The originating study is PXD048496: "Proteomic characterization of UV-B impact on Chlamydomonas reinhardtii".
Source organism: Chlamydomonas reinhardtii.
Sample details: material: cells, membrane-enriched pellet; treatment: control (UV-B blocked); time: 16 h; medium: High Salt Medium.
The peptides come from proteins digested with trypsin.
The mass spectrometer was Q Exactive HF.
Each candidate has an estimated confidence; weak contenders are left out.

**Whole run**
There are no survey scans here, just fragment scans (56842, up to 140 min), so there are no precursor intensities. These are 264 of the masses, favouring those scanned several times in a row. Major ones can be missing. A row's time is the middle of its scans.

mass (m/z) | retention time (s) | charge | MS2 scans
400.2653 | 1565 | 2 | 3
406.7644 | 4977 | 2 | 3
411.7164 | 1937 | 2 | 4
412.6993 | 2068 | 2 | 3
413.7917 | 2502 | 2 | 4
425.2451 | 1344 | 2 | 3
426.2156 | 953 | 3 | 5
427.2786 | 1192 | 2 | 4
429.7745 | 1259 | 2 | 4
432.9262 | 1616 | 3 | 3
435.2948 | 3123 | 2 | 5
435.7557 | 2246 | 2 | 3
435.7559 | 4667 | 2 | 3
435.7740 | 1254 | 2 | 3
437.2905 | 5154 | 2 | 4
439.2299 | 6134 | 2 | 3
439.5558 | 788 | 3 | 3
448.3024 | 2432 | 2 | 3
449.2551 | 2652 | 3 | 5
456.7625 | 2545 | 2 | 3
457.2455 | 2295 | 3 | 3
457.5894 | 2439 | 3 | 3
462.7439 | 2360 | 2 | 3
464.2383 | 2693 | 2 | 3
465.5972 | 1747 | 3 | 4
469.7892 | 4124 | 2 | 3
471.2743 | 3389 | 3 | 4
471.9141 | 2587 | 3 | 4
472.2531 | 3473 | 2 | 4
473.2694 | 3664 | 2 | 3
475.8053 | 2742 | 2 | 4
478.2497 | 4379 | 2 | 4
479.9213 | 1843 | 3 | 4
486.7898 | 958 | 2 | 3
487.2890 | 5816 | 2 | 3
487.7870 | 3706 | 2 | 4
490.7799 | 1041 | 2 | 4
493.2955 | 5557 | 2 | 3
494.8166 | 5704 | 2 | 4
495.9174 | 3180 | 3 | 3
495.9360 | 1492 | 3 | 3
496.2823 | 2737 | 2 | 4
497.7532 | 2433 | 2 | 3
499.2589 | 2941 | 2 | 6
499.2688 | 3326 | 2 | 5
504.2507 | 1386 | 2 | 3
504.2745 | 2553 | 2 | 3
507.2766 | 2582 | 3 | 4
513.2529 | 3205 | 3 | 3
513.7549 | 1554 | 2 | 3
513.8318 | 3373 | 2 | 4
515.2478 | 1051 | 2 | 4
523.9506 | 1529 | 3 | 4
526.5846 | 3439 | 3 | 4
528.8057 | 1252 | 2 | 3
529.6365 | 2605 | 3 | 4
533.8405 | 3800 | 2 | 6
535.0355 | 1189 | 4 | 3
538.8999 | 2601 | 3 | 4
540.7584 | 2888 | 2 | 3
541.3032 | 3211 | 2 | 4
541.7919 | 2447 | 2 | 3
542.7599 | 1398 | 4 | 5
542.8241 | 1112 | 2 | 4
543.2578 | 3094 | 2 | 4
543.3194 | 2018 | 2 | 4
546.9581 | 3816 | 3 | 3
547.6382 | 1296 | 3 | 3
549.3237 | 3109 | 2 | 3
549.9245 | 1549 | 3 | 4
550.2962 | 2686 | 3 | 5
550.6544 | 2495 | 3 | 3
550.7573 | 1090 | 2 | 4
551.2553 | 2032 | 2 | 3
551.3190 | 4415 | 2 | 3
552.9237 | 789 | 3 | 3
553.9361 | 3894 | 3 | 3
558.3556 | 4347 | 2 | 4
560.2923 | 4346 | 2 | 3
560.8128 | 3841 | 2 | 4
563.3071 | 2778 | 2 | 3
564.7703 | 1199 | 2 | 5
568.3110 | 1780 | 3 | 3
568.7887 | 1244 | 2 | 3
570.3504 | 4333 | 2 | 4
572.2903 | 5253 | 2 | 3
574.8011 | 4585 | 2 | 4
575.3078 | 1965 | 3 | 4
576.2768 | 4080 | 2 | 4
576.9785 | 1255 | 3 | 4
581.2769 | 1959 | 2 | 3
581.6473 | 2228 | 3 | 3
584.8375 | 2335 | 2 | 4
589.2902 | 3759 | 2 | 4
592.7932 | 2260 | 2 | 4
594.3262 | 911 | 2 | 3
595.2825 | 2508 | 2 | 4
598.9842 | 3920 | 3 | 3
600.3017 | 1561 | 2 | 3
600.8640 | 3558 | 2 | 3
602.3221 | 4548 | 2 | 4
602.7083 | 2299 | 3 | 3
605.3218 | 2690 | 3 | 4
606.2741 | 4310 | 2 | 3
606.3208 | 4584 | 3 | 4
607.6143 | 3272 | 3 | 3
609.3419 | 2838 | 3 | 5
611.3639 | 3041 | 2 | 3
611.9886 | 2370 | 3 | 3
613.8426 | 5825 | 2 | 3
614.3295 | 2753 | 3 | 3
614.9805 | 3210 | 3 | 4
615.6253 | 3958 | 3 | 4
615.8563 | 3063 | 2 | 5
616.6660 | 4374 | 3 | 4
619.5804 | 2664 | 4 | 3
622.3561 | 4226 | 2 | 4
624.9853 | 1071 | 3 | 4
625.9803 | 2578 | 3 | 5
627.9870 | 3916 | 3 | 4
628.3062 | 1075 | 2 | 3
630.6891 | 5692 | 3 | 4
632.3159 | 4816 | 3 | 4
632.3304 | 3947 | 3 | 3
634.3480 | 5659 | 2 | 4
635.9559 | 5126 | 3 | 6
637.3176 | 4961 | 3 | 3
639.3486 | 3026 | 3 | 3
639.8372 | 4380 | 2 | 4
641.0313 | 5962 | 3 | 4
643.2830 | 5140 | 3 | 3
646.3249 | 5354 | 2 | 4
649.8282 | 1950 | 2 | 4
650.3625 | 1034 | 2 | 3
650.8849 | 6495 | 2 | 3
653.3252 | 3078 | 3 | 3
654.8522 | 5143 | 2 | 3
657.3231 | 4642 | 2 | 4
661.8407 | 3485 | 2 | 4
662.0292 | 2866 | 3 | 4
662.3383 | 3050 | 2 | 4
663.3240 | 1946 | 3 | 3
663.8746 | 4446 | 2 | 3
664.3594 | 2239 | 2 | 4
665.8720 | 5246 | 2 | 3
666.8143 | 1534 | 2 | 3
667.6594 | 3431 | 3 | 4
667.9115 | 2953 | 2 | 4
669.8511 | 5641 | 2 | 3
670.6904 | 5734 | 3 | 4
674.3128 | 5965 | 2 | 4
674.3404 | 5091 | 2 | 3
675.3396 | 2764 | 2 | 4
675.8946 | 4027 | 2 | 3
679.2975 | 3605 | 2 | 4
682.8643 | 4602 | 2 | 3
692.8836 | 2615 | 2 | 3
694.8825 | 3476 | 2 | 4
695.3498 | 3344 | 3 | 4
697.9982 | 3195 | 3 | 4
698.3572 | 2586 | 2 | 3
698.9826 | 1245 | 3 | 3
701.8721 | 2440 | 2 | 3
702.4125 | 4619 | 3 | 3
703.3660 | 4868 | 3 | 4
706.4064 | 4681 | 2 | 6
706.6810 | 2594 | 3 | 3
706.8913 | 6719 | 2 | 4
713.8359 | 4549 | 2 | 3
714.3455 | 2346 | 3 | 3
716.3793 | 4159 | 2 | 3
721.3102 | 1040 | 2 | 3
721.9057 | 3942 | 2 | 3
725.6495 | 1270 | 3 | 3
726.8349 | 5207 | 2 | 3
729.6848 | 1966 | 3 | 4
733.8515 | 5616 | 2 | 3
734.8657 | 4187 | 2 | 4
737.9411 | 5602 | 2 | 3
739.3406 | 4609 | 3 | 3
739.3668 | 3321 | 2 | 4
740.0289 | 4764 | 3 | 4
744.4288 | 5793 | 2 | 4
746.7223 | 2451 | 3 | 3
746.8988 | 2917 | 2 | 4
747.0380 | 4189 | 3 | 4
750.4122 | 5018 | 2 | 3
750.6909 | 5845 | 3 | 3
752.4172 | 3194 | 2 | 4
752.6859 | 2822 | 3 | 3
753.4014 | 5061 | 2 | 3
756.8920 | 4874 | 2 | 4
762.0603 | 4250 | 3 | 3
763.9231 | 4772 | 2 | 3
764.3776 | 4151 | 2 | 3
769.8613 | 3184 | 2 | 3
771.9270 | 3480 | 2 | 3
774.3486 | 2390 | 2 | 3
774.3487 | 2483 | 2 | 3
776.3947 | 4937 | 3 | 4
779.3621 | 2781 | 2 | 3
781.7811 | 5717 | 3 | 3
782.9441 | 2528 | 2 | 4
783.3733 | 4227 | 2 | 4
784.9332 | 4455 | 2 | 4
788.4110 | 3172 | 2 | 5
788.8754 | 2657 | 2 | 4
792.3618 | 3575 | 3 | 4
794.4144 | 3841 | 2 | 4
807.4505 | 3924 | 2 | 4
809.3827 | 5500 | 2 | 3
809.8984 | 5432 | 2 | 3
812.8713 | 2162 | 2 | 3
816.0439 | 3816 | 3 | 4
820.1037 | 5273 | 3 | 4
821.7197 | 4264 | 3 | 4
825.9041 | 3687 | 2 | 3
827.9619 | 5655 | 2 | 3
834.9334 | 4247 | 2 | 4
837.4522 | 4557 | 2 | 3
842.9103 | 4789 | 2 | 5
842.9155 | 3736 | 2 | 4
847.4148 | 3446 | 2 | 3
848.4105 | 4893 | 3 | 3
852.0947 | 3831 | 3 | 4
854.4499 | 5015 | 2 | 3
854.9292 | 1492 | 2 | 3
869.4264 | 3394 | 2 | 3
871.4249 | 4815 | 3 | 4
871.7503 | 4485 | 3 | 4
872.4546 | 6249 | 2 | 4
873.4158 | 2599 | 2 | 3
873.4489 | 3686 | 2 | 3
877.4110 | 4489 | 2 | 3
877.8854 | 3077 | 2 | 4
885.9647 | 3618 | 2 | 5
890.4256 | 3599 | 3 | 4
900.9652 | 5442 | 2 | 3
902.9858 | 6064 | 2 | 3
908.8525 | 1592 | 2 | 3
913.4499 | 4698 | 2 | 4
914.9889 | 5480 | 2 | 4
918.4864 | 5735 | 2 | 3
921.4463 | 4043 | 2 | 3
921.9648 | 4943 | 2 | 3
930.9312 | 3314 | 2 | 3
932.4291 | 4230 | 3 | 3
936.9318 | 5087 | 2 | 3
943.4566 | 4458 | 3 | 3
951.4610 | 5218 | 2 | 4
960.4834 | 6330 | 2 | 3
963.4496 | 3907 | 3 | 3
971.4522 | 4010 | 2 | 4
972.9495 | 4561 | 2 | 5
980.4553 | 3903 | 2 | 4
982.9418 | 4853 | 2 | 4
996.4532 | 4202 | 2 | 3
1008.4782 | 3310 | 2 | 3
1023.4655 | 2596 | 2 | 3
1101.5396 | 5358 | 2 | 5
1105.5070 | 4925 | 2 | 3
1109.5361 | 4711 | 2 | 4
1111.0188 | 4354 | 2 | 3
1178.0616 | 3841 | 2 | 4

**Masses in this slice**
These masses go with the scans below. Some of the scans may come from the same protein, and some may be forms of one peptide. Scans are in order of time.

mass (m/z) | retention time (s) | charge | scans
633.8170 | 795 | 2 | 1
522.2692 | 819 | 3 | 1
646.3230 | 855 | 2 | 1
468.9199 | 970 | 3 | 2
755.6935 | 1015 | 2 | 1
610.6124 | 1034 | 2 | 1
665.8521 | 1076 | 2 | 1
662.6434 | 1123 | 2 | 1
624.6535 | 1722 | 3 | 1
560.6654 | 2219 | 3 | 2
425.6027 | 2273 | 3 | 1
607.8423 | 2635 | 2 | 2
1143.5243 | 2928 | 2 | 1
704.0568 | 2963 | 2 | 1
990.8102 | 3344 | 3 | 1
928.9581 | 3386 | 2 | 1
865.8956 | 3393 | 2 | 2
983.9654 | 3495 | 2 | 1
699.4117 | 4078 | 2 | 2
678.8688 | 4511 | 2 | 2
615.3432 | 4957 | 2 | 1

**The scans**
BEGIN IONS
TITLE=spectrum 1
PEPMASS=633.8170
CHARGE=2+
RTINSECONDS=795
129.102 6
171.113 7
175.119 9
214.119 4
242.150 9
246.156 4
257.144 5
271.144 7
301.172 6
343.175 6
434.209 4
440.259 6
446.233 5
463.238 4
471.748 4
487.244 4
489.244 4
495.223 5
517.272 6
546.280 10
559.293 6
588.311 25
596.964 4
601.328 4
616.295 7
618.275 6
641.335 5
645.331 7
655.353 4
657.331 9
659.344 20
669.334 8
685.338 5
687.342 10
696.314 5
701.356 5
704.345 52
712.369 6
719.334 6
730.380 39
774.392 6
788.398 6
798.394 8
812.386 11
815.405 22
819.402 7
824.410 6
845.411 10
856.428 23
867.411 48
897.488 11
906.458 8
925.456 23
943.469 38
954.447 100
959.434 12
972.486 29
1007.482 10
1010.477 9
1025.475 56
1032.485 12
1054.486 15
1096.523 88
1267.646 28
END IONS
Peak labels: 171.113 (b2), 175.119 (y1), 242.150 (b3), 434.209 (y7²⁺), 546.280 (y4), 704.345 (y6), 867.411 (y7), 954.447 (y8), 1025.475 (y9), 1096.523 (y10)
Suggested sequence: AVAASYASSHFR [99%]
Protein: Uncharacterized protein (CHLRE_06g278221v5, A0A2K3DP79)

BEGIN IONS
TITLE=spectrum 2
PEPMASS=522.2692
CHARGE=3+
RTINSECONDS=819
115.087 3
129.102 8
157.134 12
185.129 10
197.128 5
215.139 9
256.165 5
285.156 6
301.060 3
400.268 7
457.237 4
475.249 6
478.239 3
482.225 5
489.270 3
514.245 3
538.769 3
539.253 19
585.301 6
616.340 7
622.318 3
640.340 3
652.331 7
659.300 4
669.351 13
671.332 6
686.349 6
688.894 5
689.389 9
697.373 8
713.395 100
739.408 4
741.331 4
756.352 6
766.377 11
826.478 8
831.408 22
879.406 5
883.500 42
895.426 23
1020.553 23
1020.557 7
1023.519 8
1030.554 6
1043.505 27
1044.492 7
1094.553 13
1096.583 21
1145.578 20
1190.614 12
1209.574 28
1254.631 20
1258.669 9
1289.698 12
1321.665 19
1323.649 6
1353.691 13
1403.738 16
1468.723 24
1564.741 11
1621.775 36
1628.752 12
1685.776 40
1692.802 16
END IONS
Peak labels: 129.102 (y1-H2O), 215.139 (a2), 457.237 (b8²⁺), 475.249 (y5-CH4SO), 482.225 (y4), 538.769 (y10-H2O²⁺), 539.253 (y5), 652.331 (y6), 766.377 (y7), 895.426 (y8), 1023.519 (y9), 1030.554 (y10-CH4SO), 1094.553 (y10), 1145.578 (y11-CH4SO), 1209.574 (y11), 1254.631 (b12-NH3), 1258.669 (y12-CH4SO)
Suggested sequence: EIIDAKENLGSTM(+15.99)K [99%]
Protein: Uncharacterized protein (CHLRE_09g405050v5, A0A2K3DCJ3)

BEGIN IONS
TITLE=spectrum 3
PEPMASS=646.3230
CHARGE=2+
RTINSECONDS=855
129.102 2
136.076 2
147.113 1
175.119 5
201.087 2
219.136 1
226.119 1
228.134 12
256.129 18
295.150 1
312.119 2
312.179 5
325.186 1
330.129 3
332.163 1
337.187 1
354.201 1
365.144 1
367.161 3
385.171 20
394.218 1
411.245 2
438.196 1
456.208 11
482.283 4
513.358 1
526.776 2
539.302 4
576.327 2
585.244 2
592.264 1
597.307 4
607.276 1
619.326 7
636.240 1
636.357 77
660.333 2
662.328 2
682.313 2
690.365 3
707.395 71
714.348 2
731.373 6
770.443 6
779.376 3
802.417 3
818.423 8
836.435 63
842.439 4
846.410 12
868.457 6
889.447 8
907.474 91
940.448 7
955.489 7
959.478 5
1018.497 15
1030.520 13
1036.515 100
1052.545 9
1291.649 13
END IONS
Peak labels: 175.119 (y1), 201.087 (int EA), 226.119 (int PQ), 228.134 (a3), 256.129 (b3), 295.150 (y2-NH3), 312.119 (int EAE-H2O), 312.179 (y2), 325.186 (int PQV), 330.129 (int EAE), 354.201 (y6²⁺), 367.161 (b4-H2O), 385.171 (b4), 394.218 (y3-NH3), 411.245 (y3), 438.196 (b5-H2O), 456.208 (b5), 539.302 (y4), 619.326 (y5-NH3), 636.357 (y5), 690.365 (y6-NH3), 707.395 (y6), 818.423 (y7-H2O), 836.435 (y7), 907.474 (y8), 1018.497 (y9-H2O), 1036.515 (y9)
Suggested sequence: (+27.99)-AGVEAEAPQVHR [85%]
Protein: Small ribosomal subunit protein uS10 domain-containing protein (CHLRE_16g660150v5, A0A2K3CTK0)

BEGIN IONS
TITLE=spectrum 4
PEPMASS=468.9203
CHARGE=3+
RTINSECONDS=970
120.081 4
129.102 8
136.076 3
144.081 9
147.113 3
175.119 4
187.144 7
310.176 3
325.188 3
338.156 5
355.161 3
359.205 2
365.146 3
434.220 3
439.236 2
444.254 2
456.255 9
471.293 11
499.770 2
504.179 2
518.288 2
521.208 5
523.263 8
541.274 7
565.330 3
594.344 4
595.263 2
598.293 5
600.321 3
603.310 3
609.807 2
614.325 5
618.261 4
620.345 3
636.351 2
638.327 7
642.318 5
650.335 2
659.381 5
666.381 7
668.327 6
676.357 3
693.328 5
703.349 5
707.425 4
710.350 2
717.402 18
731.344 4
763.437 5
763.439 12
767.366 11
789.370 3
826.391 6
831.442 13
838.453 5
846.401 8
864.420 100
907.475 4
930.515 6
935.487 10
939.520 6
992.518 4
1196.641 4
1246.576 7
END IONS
Peak labels: 120.081 (imm F), 129.102 (y1-H2O), 147.113 (y1), 523.263 (b5-H2O), 541.274 (b5), 565.330 (y5), 614.325 (a6), 642.318 (b6), 666.381 (y6), 763.437 (y7)
Suggested sequence: RPAESTPTTLGFK [90%]
Protein: Uncharacterized protein (CHLRE_02g085950v5, A0A2K3E0W8)

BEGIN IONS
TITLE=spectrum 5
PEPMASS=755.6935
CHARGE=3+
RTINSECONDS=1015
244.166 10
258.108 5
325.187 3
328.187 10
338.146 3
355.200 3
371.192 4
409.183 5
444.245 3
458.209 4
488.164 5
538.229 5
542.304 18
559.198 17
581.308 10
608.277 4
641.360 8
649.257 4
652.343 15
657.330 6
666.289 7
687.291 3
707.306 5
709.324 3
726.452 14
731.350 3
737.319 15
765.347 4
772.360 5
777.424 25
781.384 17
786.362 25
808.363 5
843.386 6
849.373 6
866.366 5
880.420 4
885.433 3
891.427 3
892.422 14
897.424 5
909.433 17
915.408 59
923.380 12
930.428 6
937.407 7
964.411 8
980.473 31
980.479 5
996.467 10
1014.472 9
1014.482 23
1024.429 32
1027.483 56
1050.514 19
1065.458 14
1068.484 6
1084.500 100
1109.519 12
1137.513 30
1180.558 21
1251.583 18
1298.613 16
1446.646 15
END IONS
Peak labels: 244.166 (y2), 328.187 (int VEV), 338.146 (int EAH), 355.200 (y3-H2O), 371.192 (int EVAA), 409.183 (int EAHA), 444.245 (y4), 458.209 (b8²⁺), 488.164 (b4), 559.198 (b5), 581.308 (y5), 652.343 (y6), 687.291 (b6), 731.350 (y14-H2O²⁺), 781.384 (y7), 786.362 (b7), 891.427 (y8-H2O), 892.422 (y8-NH3), 909.433 (y8), 915.408 (b8), 980.479 (y9), 996.467 (b9-H2O), 1014.472 (b9), 1068.484 (b10-NH3), 1109.519 (y10), 1180.558 (y11), 1251.583 (y12)
Suggested sequence: (+42.01)-SDENAKVEVAAEAQEAHAEPK [99%]
Protein: Uncharacterized protein (CHLRE_02g085950v5, A0A2K3E0W8)

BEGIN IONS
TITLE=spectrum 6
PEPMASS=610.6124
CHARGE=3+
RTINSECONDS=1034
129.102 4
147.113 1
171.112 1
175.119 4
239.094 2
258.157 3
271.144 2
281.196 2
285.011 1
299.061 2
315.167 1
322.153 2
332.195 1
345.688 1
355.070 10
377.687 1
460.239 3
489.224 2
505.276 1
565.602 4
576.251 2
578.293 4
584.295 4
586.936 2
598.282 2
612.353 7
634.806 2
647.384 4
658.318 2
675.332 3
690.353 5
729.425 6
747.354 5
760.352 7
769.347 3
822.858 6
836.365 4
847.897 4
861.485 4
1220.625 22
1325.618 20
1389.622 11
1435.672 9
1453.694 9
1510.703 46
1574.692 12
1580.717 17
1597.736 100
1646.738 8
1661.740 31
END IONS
Peak labels: 175.119 (y1), 258.157 (y2-CH4SO), 322.153 (y2), 345.688 (y5-CH4SO²⁺), 377.687 (y5²⁺), 586.936 (y15³⁺), 822.858 (y14-NH3²⁺), 1325.618 (y11-CH4SO), 1389.622 (y11), 1510.703 (y13-CH4SO), 1574.692 (y13), 1597.736 (y14-CH4SO), 1661.740 (y14)
Suggested sequence: APSGQGTNTFDRFEM(+15.99)R [90%]
Protein: Small ribosomal subunit protein uS10 domain-containing protein (CHLRE_16g660150v5, A0A2K3CTK0)

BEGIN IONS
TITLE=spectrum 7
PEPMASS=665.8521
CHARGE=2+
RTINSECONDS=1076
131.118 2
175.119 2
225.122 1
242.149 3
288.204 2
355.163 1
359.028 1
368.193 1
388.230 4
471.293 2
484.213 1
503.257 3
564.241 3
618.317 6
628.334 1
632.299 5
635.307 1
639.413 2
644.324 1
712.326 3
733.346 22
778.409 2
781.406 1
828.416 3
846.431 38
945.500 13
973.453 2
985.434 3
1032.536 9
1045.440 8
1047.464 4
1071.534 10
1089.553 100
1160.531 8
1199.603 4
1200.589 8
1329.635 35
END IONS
Peak labels: 175.119 (y1), 225.122 (b2-NH3), 242.149 (b2), 368.193 (b4-H2O), 388.230 (y3), 503.257 (y4), 632.299 (y5), 733.346 (y6), 828.416 (y7-H2O), 846.431 (y7), 945.500 (y8), 1032.536 (y9), 1071.534 (y10-H2O), 1089.553 (y10), 1199.603 (y11-H2O), 1200.589 (y11-NH3)
Suggested sequence: LQGSVLTEDNVR [99%]
Protein: Mce/MlaD domain-containing protein (CHLRE_16g694400v5, A0A2K3CSB1)

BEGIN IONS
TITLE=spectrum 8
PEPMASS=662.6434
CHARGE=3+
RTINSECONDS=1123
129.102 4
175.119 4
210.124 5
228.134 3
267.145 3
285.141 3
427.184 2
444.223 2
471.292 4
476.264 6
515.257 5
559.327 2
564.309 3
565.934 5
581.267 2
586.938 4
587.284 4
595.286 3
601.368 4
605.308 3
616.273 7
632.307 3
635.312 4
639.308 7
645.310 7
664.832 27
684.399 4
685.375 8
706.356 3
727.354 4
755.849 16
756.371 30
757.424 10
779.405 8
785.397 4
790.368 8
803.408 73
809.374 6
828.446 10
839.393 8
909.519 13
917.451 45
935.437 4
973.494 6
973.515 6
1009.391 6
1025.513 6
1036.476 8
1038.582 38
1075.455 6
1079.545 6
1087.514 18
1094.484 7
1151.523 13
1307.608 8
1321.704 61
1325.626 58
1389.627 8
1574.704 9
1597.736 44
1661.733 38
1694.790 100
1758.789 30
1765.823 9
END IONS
Peak labels: 129.102 (a1), 175.119 (y1), 210.124 (b2-H2O), 228.134 (b2), 586.938 (y15³⁺), 1325.626 (y11-CH4SO), 1389.627 (y11), 1574.704 (y13), 1597.736 (y14-CH4SO), 1661.733 (y14), 1694.790 (y15-CH4SO), 1758.789 (y15), 1765.823 (y16-CH4SO)
Suggested sequence: (+27.99)-KAPSGQGTNTFDRFEM(+15.99)R [15%] / K(+27.99)APSGQGTNTFDRFEM(+15.99)R [10%]
The doubt is over which residue is modified.
Protein: Small ribosomal subunit protein uS10 domain-containing protein (CHLRE_16g660150v5, A0A2K3CTK0), if the peptide is right

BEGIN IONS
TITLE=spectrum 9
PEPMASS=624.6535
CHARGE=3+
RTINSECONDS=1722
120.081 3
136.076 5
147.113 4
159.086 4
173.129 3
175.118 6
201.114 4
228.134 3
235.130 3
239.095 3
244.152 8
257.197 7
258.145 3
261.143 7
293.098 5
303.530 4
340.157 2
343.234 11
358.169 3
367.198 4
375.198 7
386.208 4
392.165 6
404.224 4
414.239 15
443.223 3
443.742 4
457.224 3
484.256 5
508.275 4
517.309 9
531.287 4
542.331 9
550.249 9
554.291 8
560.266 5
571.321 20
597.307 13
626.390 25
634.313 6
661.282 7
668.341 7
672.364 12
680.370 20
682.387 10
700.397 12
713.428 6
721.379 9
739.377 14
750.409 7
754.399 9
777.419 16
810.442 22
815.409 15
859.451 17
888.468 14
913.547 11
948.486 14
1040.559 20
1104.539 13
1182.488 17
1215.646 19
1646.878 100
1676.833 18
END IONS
Peak labels: 147.113 (y1), 258.145 (b3), 343.234 (y3), 386.208 (b4), 542.331 (y6), 682.387 (y8-H2O), 700.397 (y8), 815.409 (b7)
Suggested sequence: SGLQWKDVEEGTGAAPVK [85%]
Protein: peptidylprolyl isomerase (CHLRE_16g675550v5, A0A2K3CVF0)
Another precursor seems to contribute: VQFQRPAVGNPYLTQR (3+), giving 175.118 (y1), 228.134 (b2), 404.224 (y3), 517.309 (y4), 680.370 (y5), 948.486 (y8), 1215.646 (y11), 1646.878 (y14)

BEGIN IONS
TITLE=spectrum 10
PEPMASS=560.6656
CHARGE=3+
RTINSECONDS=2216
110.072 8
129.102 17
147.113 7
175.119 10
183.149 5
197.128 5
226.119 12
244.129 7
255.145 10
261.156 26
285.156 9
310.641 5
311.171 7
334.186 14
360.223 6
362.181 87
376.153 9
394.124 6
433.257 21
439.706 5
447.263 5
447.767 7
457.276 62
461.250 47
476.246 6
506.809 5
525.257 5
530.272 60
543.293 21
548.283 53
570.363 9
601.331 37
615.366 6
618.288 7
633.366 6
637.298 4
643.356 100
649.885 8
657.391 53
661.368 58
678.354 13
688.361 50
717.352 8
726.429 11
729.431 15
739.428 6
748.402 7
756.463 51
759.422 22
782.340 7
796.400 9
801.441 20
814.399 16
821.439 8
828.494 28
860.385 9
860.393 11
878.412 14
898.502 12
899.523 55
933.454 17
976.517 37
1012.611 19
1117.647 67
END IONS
Peak labels: 129.102 (a2), 175.119 (y1), 244.129 (y4-NH3²⁺), 285.156 (b3), 506.809 (y9²⁺), 601.331 (y5), 729.431 (y6), 828.494 (y7), 899.523 (y8), 1012.611 (y9)
Suggested sequence: GVQVGQVLAVKPSLER [90%]
Protein: Mce/MlaD domain-containing protein (CHLRE_16g694400v5, A0A2K3CSB1)

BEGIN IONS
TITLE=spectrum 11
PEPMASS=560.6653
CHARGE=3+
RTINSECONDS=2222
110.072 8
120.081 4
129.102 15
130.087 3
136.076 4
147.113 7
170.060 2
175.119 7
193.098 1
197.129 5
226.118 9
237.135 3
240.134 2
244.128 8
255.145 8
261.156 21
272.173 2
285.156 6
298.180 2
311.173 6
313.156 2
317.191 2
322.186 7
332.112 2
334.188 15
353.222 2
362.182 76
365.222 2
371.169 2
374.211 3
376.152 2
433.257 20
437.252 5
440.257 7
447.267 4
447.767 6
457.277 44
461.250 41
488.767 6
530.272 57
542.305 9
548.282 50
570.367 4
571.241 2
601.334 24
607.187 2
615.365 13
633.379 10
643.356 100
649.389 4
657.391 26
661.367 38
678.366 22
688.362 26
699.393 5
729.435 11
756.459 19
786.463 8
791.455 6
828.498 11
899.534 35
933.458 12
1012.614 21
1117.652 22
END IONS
Same precursor as scan 10 and at about the same time. Shared peaks include that scan's b3, y1, y5, y6, y7, y8 and y9.
Peak labels: 129.102 (a2), 175.119 (y1), 244.128 (y4-NH3²⁺), 285.156 (b3), 365.222 (y6²⁺), 601.334 (y5), 729.435 (y6), 828.498 (y7), 899.534 (y8), 1012.614 (y9)
Suggested sequence: GVQVGQVLAVKPSLER [90%]
Protein: Mce/MlaD domain-containing protein (CHLRE_16g694400v5, A0A2K3CSB1)

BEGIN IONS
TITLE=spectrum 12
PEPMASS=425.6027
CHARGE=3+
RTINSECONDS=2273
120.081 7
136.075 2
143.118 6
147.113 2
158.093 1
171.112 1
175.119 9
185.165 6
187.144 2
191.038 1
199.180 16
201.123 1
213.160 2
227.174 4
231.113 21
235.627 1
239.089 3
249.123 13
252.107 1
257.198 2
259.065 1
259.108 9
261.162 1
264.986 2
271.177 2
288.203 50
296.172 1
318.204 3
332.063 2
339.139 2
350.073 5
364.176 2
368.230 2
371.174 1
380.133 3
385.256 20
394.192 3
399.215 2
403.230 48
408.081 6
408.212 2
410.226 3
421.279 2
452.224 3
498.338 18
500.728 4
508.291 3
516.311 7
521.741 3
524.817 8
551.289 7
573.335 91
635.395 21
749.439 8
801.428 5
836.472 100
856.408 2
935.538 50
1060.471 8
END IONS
Peak labels: 158.093 (y1-NH3), 175.119 (y1), 185.165 (int IV-CO), 199.180 (a2), 213.160 (int IV), 227.174 (b2), 252.107 (int NH), 271.177 (y2-NH3), 288.203 (y2), 318.204 (y5²⁺), 339.139 (int SNH), 368.230 (y3-NH3), 385.256 (y3), 410.226 (y7-NH3²⁺), 452.224 (int SNHL), 498.338 (y4), 524.817 (y9²⁺), 635.395 (y5), 749.439 (y6), 836.472 (y7), 935.538 (y8)
Suggested sequence: LIIVSNHLPLR [99%]
Protein: Uncharacterized protein (CHLRE_06g278221v5, A0A2K3DP79)

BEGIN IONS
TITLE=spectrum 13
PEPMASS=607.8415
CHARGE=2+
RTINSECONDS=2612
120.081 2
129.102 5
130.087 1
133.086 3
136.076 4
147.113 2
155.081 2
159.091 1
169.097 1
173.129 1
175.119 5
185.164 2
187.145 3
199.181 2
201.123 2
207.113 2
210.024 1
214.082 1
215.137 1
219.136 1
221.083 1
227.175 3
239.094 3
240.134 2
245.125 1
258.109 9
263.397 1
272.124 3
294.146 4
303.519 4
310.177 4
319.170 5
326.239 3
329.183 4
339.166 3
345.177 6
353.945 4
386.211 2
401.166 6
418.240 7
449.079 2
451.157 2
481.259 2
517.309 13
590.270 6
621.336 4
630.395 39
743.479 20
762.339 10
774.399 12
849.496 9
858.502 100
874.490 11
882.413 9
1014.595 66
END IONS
Peak labels: 175.119 (y1), 199.181 (int LL-CO), 227.175 (int LL), 245.125 (y2-NH3), 258.109 (b3), 272.124 (int GVD), 319.170 (y3), 339.166 (b4-H2O), 401.166 (int EGVD), 418.240 (y4), 517.309 (y5), 630.395 (y6), 743.479 (y7), 858.502 (y8), 1014.595 (y10)
Suggested sequence: AEGVDLLVVGSR [99%]
Protein: UspA domain-containing protein (CHLRE_07g356850v5, A0A2K3DLP2)

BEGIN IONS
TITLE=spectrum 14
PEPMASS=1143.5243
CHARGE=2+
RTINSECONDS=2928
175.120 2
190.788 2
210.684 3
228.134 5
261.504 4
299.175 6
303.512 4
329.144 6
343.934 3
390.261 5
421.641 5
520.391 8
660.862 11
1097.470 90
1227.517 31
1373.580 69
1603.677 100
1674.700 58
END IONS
Peak labels: 175.120 (y1), 228.134 (b2), 299.175 (b3), 329.144 (int QAE), 1097.470 (y9), 1373.580 (y11), 1603.677 (y13), 1674.700 (y14)
Suggested sequence: VQAELAATEFEGYDEEETVR [90%]
Protein: CR084 protein (CHLRE_10g458550v5, Q84X70)

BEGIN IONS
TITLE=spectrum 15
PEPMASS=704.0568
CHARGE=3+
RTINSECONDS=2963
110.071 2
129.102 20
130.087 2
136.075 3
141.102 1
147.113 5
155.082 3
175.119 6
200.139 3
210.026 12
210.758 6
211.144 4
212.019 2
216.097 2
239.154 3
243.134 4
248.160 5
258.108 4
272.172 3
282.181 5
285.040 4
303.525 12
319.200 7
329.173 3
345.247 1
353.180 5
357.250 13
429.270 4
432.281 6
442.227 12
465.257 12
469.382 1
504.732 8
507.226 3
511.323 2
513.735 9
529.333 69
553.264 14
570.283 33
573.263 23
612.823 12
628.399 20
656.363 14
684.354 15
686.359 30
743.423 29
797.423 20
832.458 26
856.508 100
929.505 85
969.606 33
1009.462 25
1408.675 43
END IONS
Peak labels: nothing assigned
Suggested sequence: not identified

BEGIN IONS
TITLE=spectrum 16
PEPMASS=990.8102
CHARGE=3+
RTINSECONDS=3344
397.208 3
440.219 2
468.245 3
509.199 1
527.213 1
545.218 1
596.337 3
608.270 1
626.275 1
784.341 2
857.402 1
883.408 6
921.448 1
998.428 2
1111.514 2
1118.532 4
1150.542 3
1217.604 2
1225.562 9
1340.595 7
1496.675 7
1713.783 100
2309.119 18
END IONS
Peak labels: 397.208 (int PAVE), 468.245 (int PAVEA), 545.218 (b6-H2O), 596.337 (int PAVEAK), 784.341 (y6), 857.402 (y14²⁺), 883.408 (y7), 921.448 (y15²⁺), 998.428 (y8), 1111.514 (y9), 1225.562 (y10), 1340.595 (y11), 1713.783 (y14), 2309.119 (y20)
Suggested sequence: DASTTSVPAVEAKPLYDNLDVAC(+57.02)TNYR [90%]
Protein: Uncharacterized protein (CHLRE_08g379200v5, A8IZ88)

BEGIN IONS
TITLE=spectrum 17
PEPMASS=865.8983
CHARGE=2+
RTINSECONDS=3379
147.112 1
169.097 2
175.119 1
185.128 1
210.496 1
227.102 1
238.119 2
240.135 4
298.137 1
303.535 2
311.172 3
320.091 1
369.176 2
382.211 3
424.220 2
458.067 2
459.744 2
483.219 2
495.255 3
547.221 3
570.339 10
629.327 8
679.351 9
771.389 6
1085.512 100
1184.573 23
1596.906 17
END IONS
Peak labels: 175.119 (y1), 320.091 (b3), 483.219 (b5-CH4SO), 547.221 (b5), 1085.512 (y8), 1184.573 (y9)
Suggested sequence: DGM(+15.99)NLVPYEYVVC(+57.02)R [90%]
Protein: Uncharacterized protein (CHLRE_06g278221v5, A0A2K3DP79)

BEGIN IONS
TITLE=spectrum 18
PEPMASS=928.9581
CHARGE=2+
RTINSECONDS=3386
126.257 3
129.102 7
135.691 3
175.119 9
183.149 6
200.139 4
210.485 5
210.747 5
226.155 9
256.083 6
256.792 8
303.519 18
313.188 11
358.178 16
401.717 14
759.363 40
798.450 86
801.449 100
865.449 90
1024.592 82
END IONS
Peak labels: nothing assigned
Suggested sequence: unknown

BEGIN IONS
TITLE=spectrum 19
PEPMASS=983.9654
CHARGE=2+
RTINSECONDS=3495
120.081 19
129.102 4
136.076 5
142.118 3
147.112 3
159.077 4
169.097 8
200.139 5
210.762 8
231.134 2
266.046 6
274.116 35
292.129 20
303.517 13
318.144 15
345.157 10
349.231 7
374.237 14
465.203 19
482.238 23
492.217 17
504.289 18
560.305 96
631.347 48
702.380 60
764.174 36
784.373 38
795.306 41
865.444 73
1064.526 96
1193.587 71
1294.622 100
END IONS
Peak labels: 120.081 (imm F), 129.102 (y1-H2O), 136.076 (imm Y), 147.112 (y1), 274.116 (b3-H2O), 292.129 (b3), 374.237 (y3), 492.217 (b5-H2O), 560.305 (y5), 631.347 (y6), 702.380 (y7), 865.444 (y8), 1064.526 (y10), 1193.587 (y11), 1294.622 (y12)
Suggested sequence: GSFFAYTEAQYAAGENIK [99%]
Protein: Uncharacterized protein (CHLRE_09g405050v5, A0A2K3DCJ3)

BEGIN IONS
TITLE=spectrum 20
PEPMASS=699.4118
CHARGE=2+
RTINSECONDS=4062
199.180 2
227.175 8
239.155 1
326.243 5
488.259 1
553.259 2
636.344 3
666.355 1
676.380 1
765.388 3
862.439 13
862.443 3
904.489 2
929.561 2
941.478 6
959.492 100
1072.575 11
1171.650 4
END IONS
Peak labels: 199.180 (a2), 227.175 (b2), 326.243 (b3), 636.344 (y6), 765.388 (y7), 862.443 (y8), 941.478 (y9-H2O), 959.492 (y9), 1072.575 (y10), 1171.650 (y11)
Suggested sequence: LLVIPPELGYGAR [99%]
Protein: peptidylprolyl isomerase (CHLRE_16g675550v5, A0A2K3CVF0)

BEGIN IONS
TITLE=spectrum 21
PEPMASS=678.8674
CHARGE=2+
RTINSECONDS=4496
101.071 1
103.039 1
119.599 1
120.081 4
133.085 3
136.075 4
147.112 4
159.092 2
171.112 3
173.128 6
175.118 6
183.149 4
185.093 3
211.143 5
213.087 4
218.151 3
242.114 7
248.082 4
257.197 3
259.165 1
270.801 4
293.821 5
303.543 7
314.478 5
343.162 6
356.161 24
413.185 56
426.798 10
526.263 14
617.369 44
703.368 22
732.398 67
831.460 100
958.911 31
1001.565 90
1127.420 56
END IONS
Peak labels: 147.112 (y1), 171.112 (int LG), 356.161 (b3), 413.185 (b4), 526.263 (b5), 617.369 (y5), 732.398 (y6), 831.460 (y7), 1001.565 (y9)
Suggested sequence: C(+39.99)VLGLVDSINRK [70%]
Protein: Uncharacterized protein (CHLRE_06g278221v5, A0A2K3DP79), if the peptide is right

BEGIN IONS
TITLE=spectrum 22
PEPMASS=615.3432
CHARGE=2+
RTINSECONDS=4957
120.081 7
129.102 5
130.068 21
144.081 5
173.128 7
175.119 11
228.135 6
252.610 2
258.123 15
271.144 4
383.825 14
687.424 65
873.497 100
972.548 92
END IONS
Peak labels: 175.119 (y1), 258.123 (b2), 687.424 (y7), 873.497 (y8), 972.548 (y9)
Suggested sequence: WAVWSAAGLLR [90%]
Protein: Uncharacterized protein (CHLRE_08g379200v5, A8IZ88)

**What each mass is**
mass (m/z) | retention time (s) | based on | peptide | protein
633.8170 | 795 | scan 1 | AVAASYASSHFR | Uncharacterized protein (A0A2K3DP79)
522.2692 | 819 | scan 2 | EIIDAKENLGSTM(+15.99)K | Uncharacterized protein (A0A2K3DCJ3)
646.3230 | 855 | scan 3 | (+27.99)-AGVEAEAPQVHR | Small ribosomal subunit protein uS10 domain-containing protein (A0A2K3CTK0)
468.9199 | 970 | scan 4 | RPAESTPTTLGFK | Uncharacterized protein (A0A2K3E0W8)
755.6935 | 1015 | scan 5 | (+42.01)-SDENAKVEVAAEAQEAHAEPK | Uncharacterized protein (A0A2K3E0W8)
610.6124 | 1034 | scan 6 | APSGQGTNTFDRFEM(+15.99)R | Small ribosomal subunit protein uS10 domain-containing protein (A0A2K3CTK0)
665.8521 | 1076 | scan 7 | LQGSVLTEDNVR | Mce/MlaD domain-containing protein (A0A2K3CSB1)
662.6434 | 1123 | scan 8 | (+27.99)-KAPSGQGTNTFDRFEM(+15.99)R (only a guess) | Small ribosomal subunit protein uS10 domain-containing protein (A0A2K3CTK0), if the peptide is right
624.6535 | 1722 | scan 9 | SGLQWKDVEEGTGAAPVK | peptidylprolyl isomerase (A0A2K3CVF0)
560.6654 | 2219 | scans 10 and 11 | GVQVGQVLAVKPSLER | Mce/MlaD domain-containing protein (A0A2K3CSB1)
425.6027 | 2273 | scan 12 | LIIVSNHLPLR | Uncharacterized protein (A0A2K3DP79)
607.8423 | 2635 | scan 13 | AEGVDLLVVGSR | UspA domain-containing protein (A0A2K3DLP2)
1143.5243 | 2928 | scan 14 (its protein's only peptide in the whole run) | VQAELAATEFEGYDEEETVR | CR084 protein (Q84X70) (rests on one peptide)
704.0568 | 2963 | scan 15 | unassigned | -
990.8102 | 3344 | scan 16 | DASTTSVPAVEAKPLYDNLDVAC(+57.02)TNYR | Uncharacterized protein (A8IZ88)
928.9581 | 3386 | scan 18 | unassigned | -
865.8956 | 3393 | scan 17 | DGM(+15.99)NLVPYEYVVC(+57.02)R | Uncharacterized protein (A0A2K3DP79)
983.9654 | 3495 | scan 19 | GSFFAYTEAQYAAGENIK | Uncharacterized protein (A0A2K3DCJ3)
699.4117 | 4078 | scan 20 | LLVIPPELGYGAR | peptidylprolyl isomerase (A0A2K3CVF0)
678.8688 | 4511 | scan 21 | C(+39.99)VLGLVDSINRK (uncertain) | Uncharacterized protein (A0A2K3DP79), if the peptide is right
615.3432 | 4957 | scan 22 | WAVWSAAGLLR | Uncharacterized protein (A8IZ88)

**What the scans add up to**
- Scans 1, 12 and 17: 3 peptides of Uncharacterized protein (CHLRE_06g278221v5, A0A2K3DP79). These scans cover residues 52-62, 430-443 and 576-587 of its 912 residues. Scan 21 may belong here too.
- Scans 2 and 19: 2 peptides of Uncharacterized protein (CHLRE_09g405050v5, A0A2K3DCJ3). These scans cover residues 50-81 of its 269 residues.
- Scans 3 and 6: 2 peptides of Small ribosomal subunit protein uS10 domain-containing protein (CHLRE_16g660150v5, A0A2K3CTK0). These scans cover residues 10-21 and 70-85 of its 121 residues. Scan 8 may belong here too.
- Scans 4 and 5: 2 peptides of Uncharacterized protein (CHLRE_02g085950v5, A0A2K3E0W8). These scans cover residues 2-22 and 69-81 of its 236 residues.
- Scans 7, 10 and 11: 2 peptides of Mce/MlaD domain-containing protein (CHLRE_16g694400v5, A0A2K3CSB1). These scans cover residues 96-111 and 268-279 of its 328 residues.
- Scans 9 and 20: 2 peptides of peptidylprolyl isomerase (CHLRE_16g675550v5, A0A2K3CVF0). These scans cover residues 84-101 and 162-174 of its 196 residues.
- Scans 16 and 22: 2 peptides of Uncharacterized protein (CHLRE_08g379200v5, A8IZ88). These scans cover residues 37-63 and 303-313 of its 346 residues.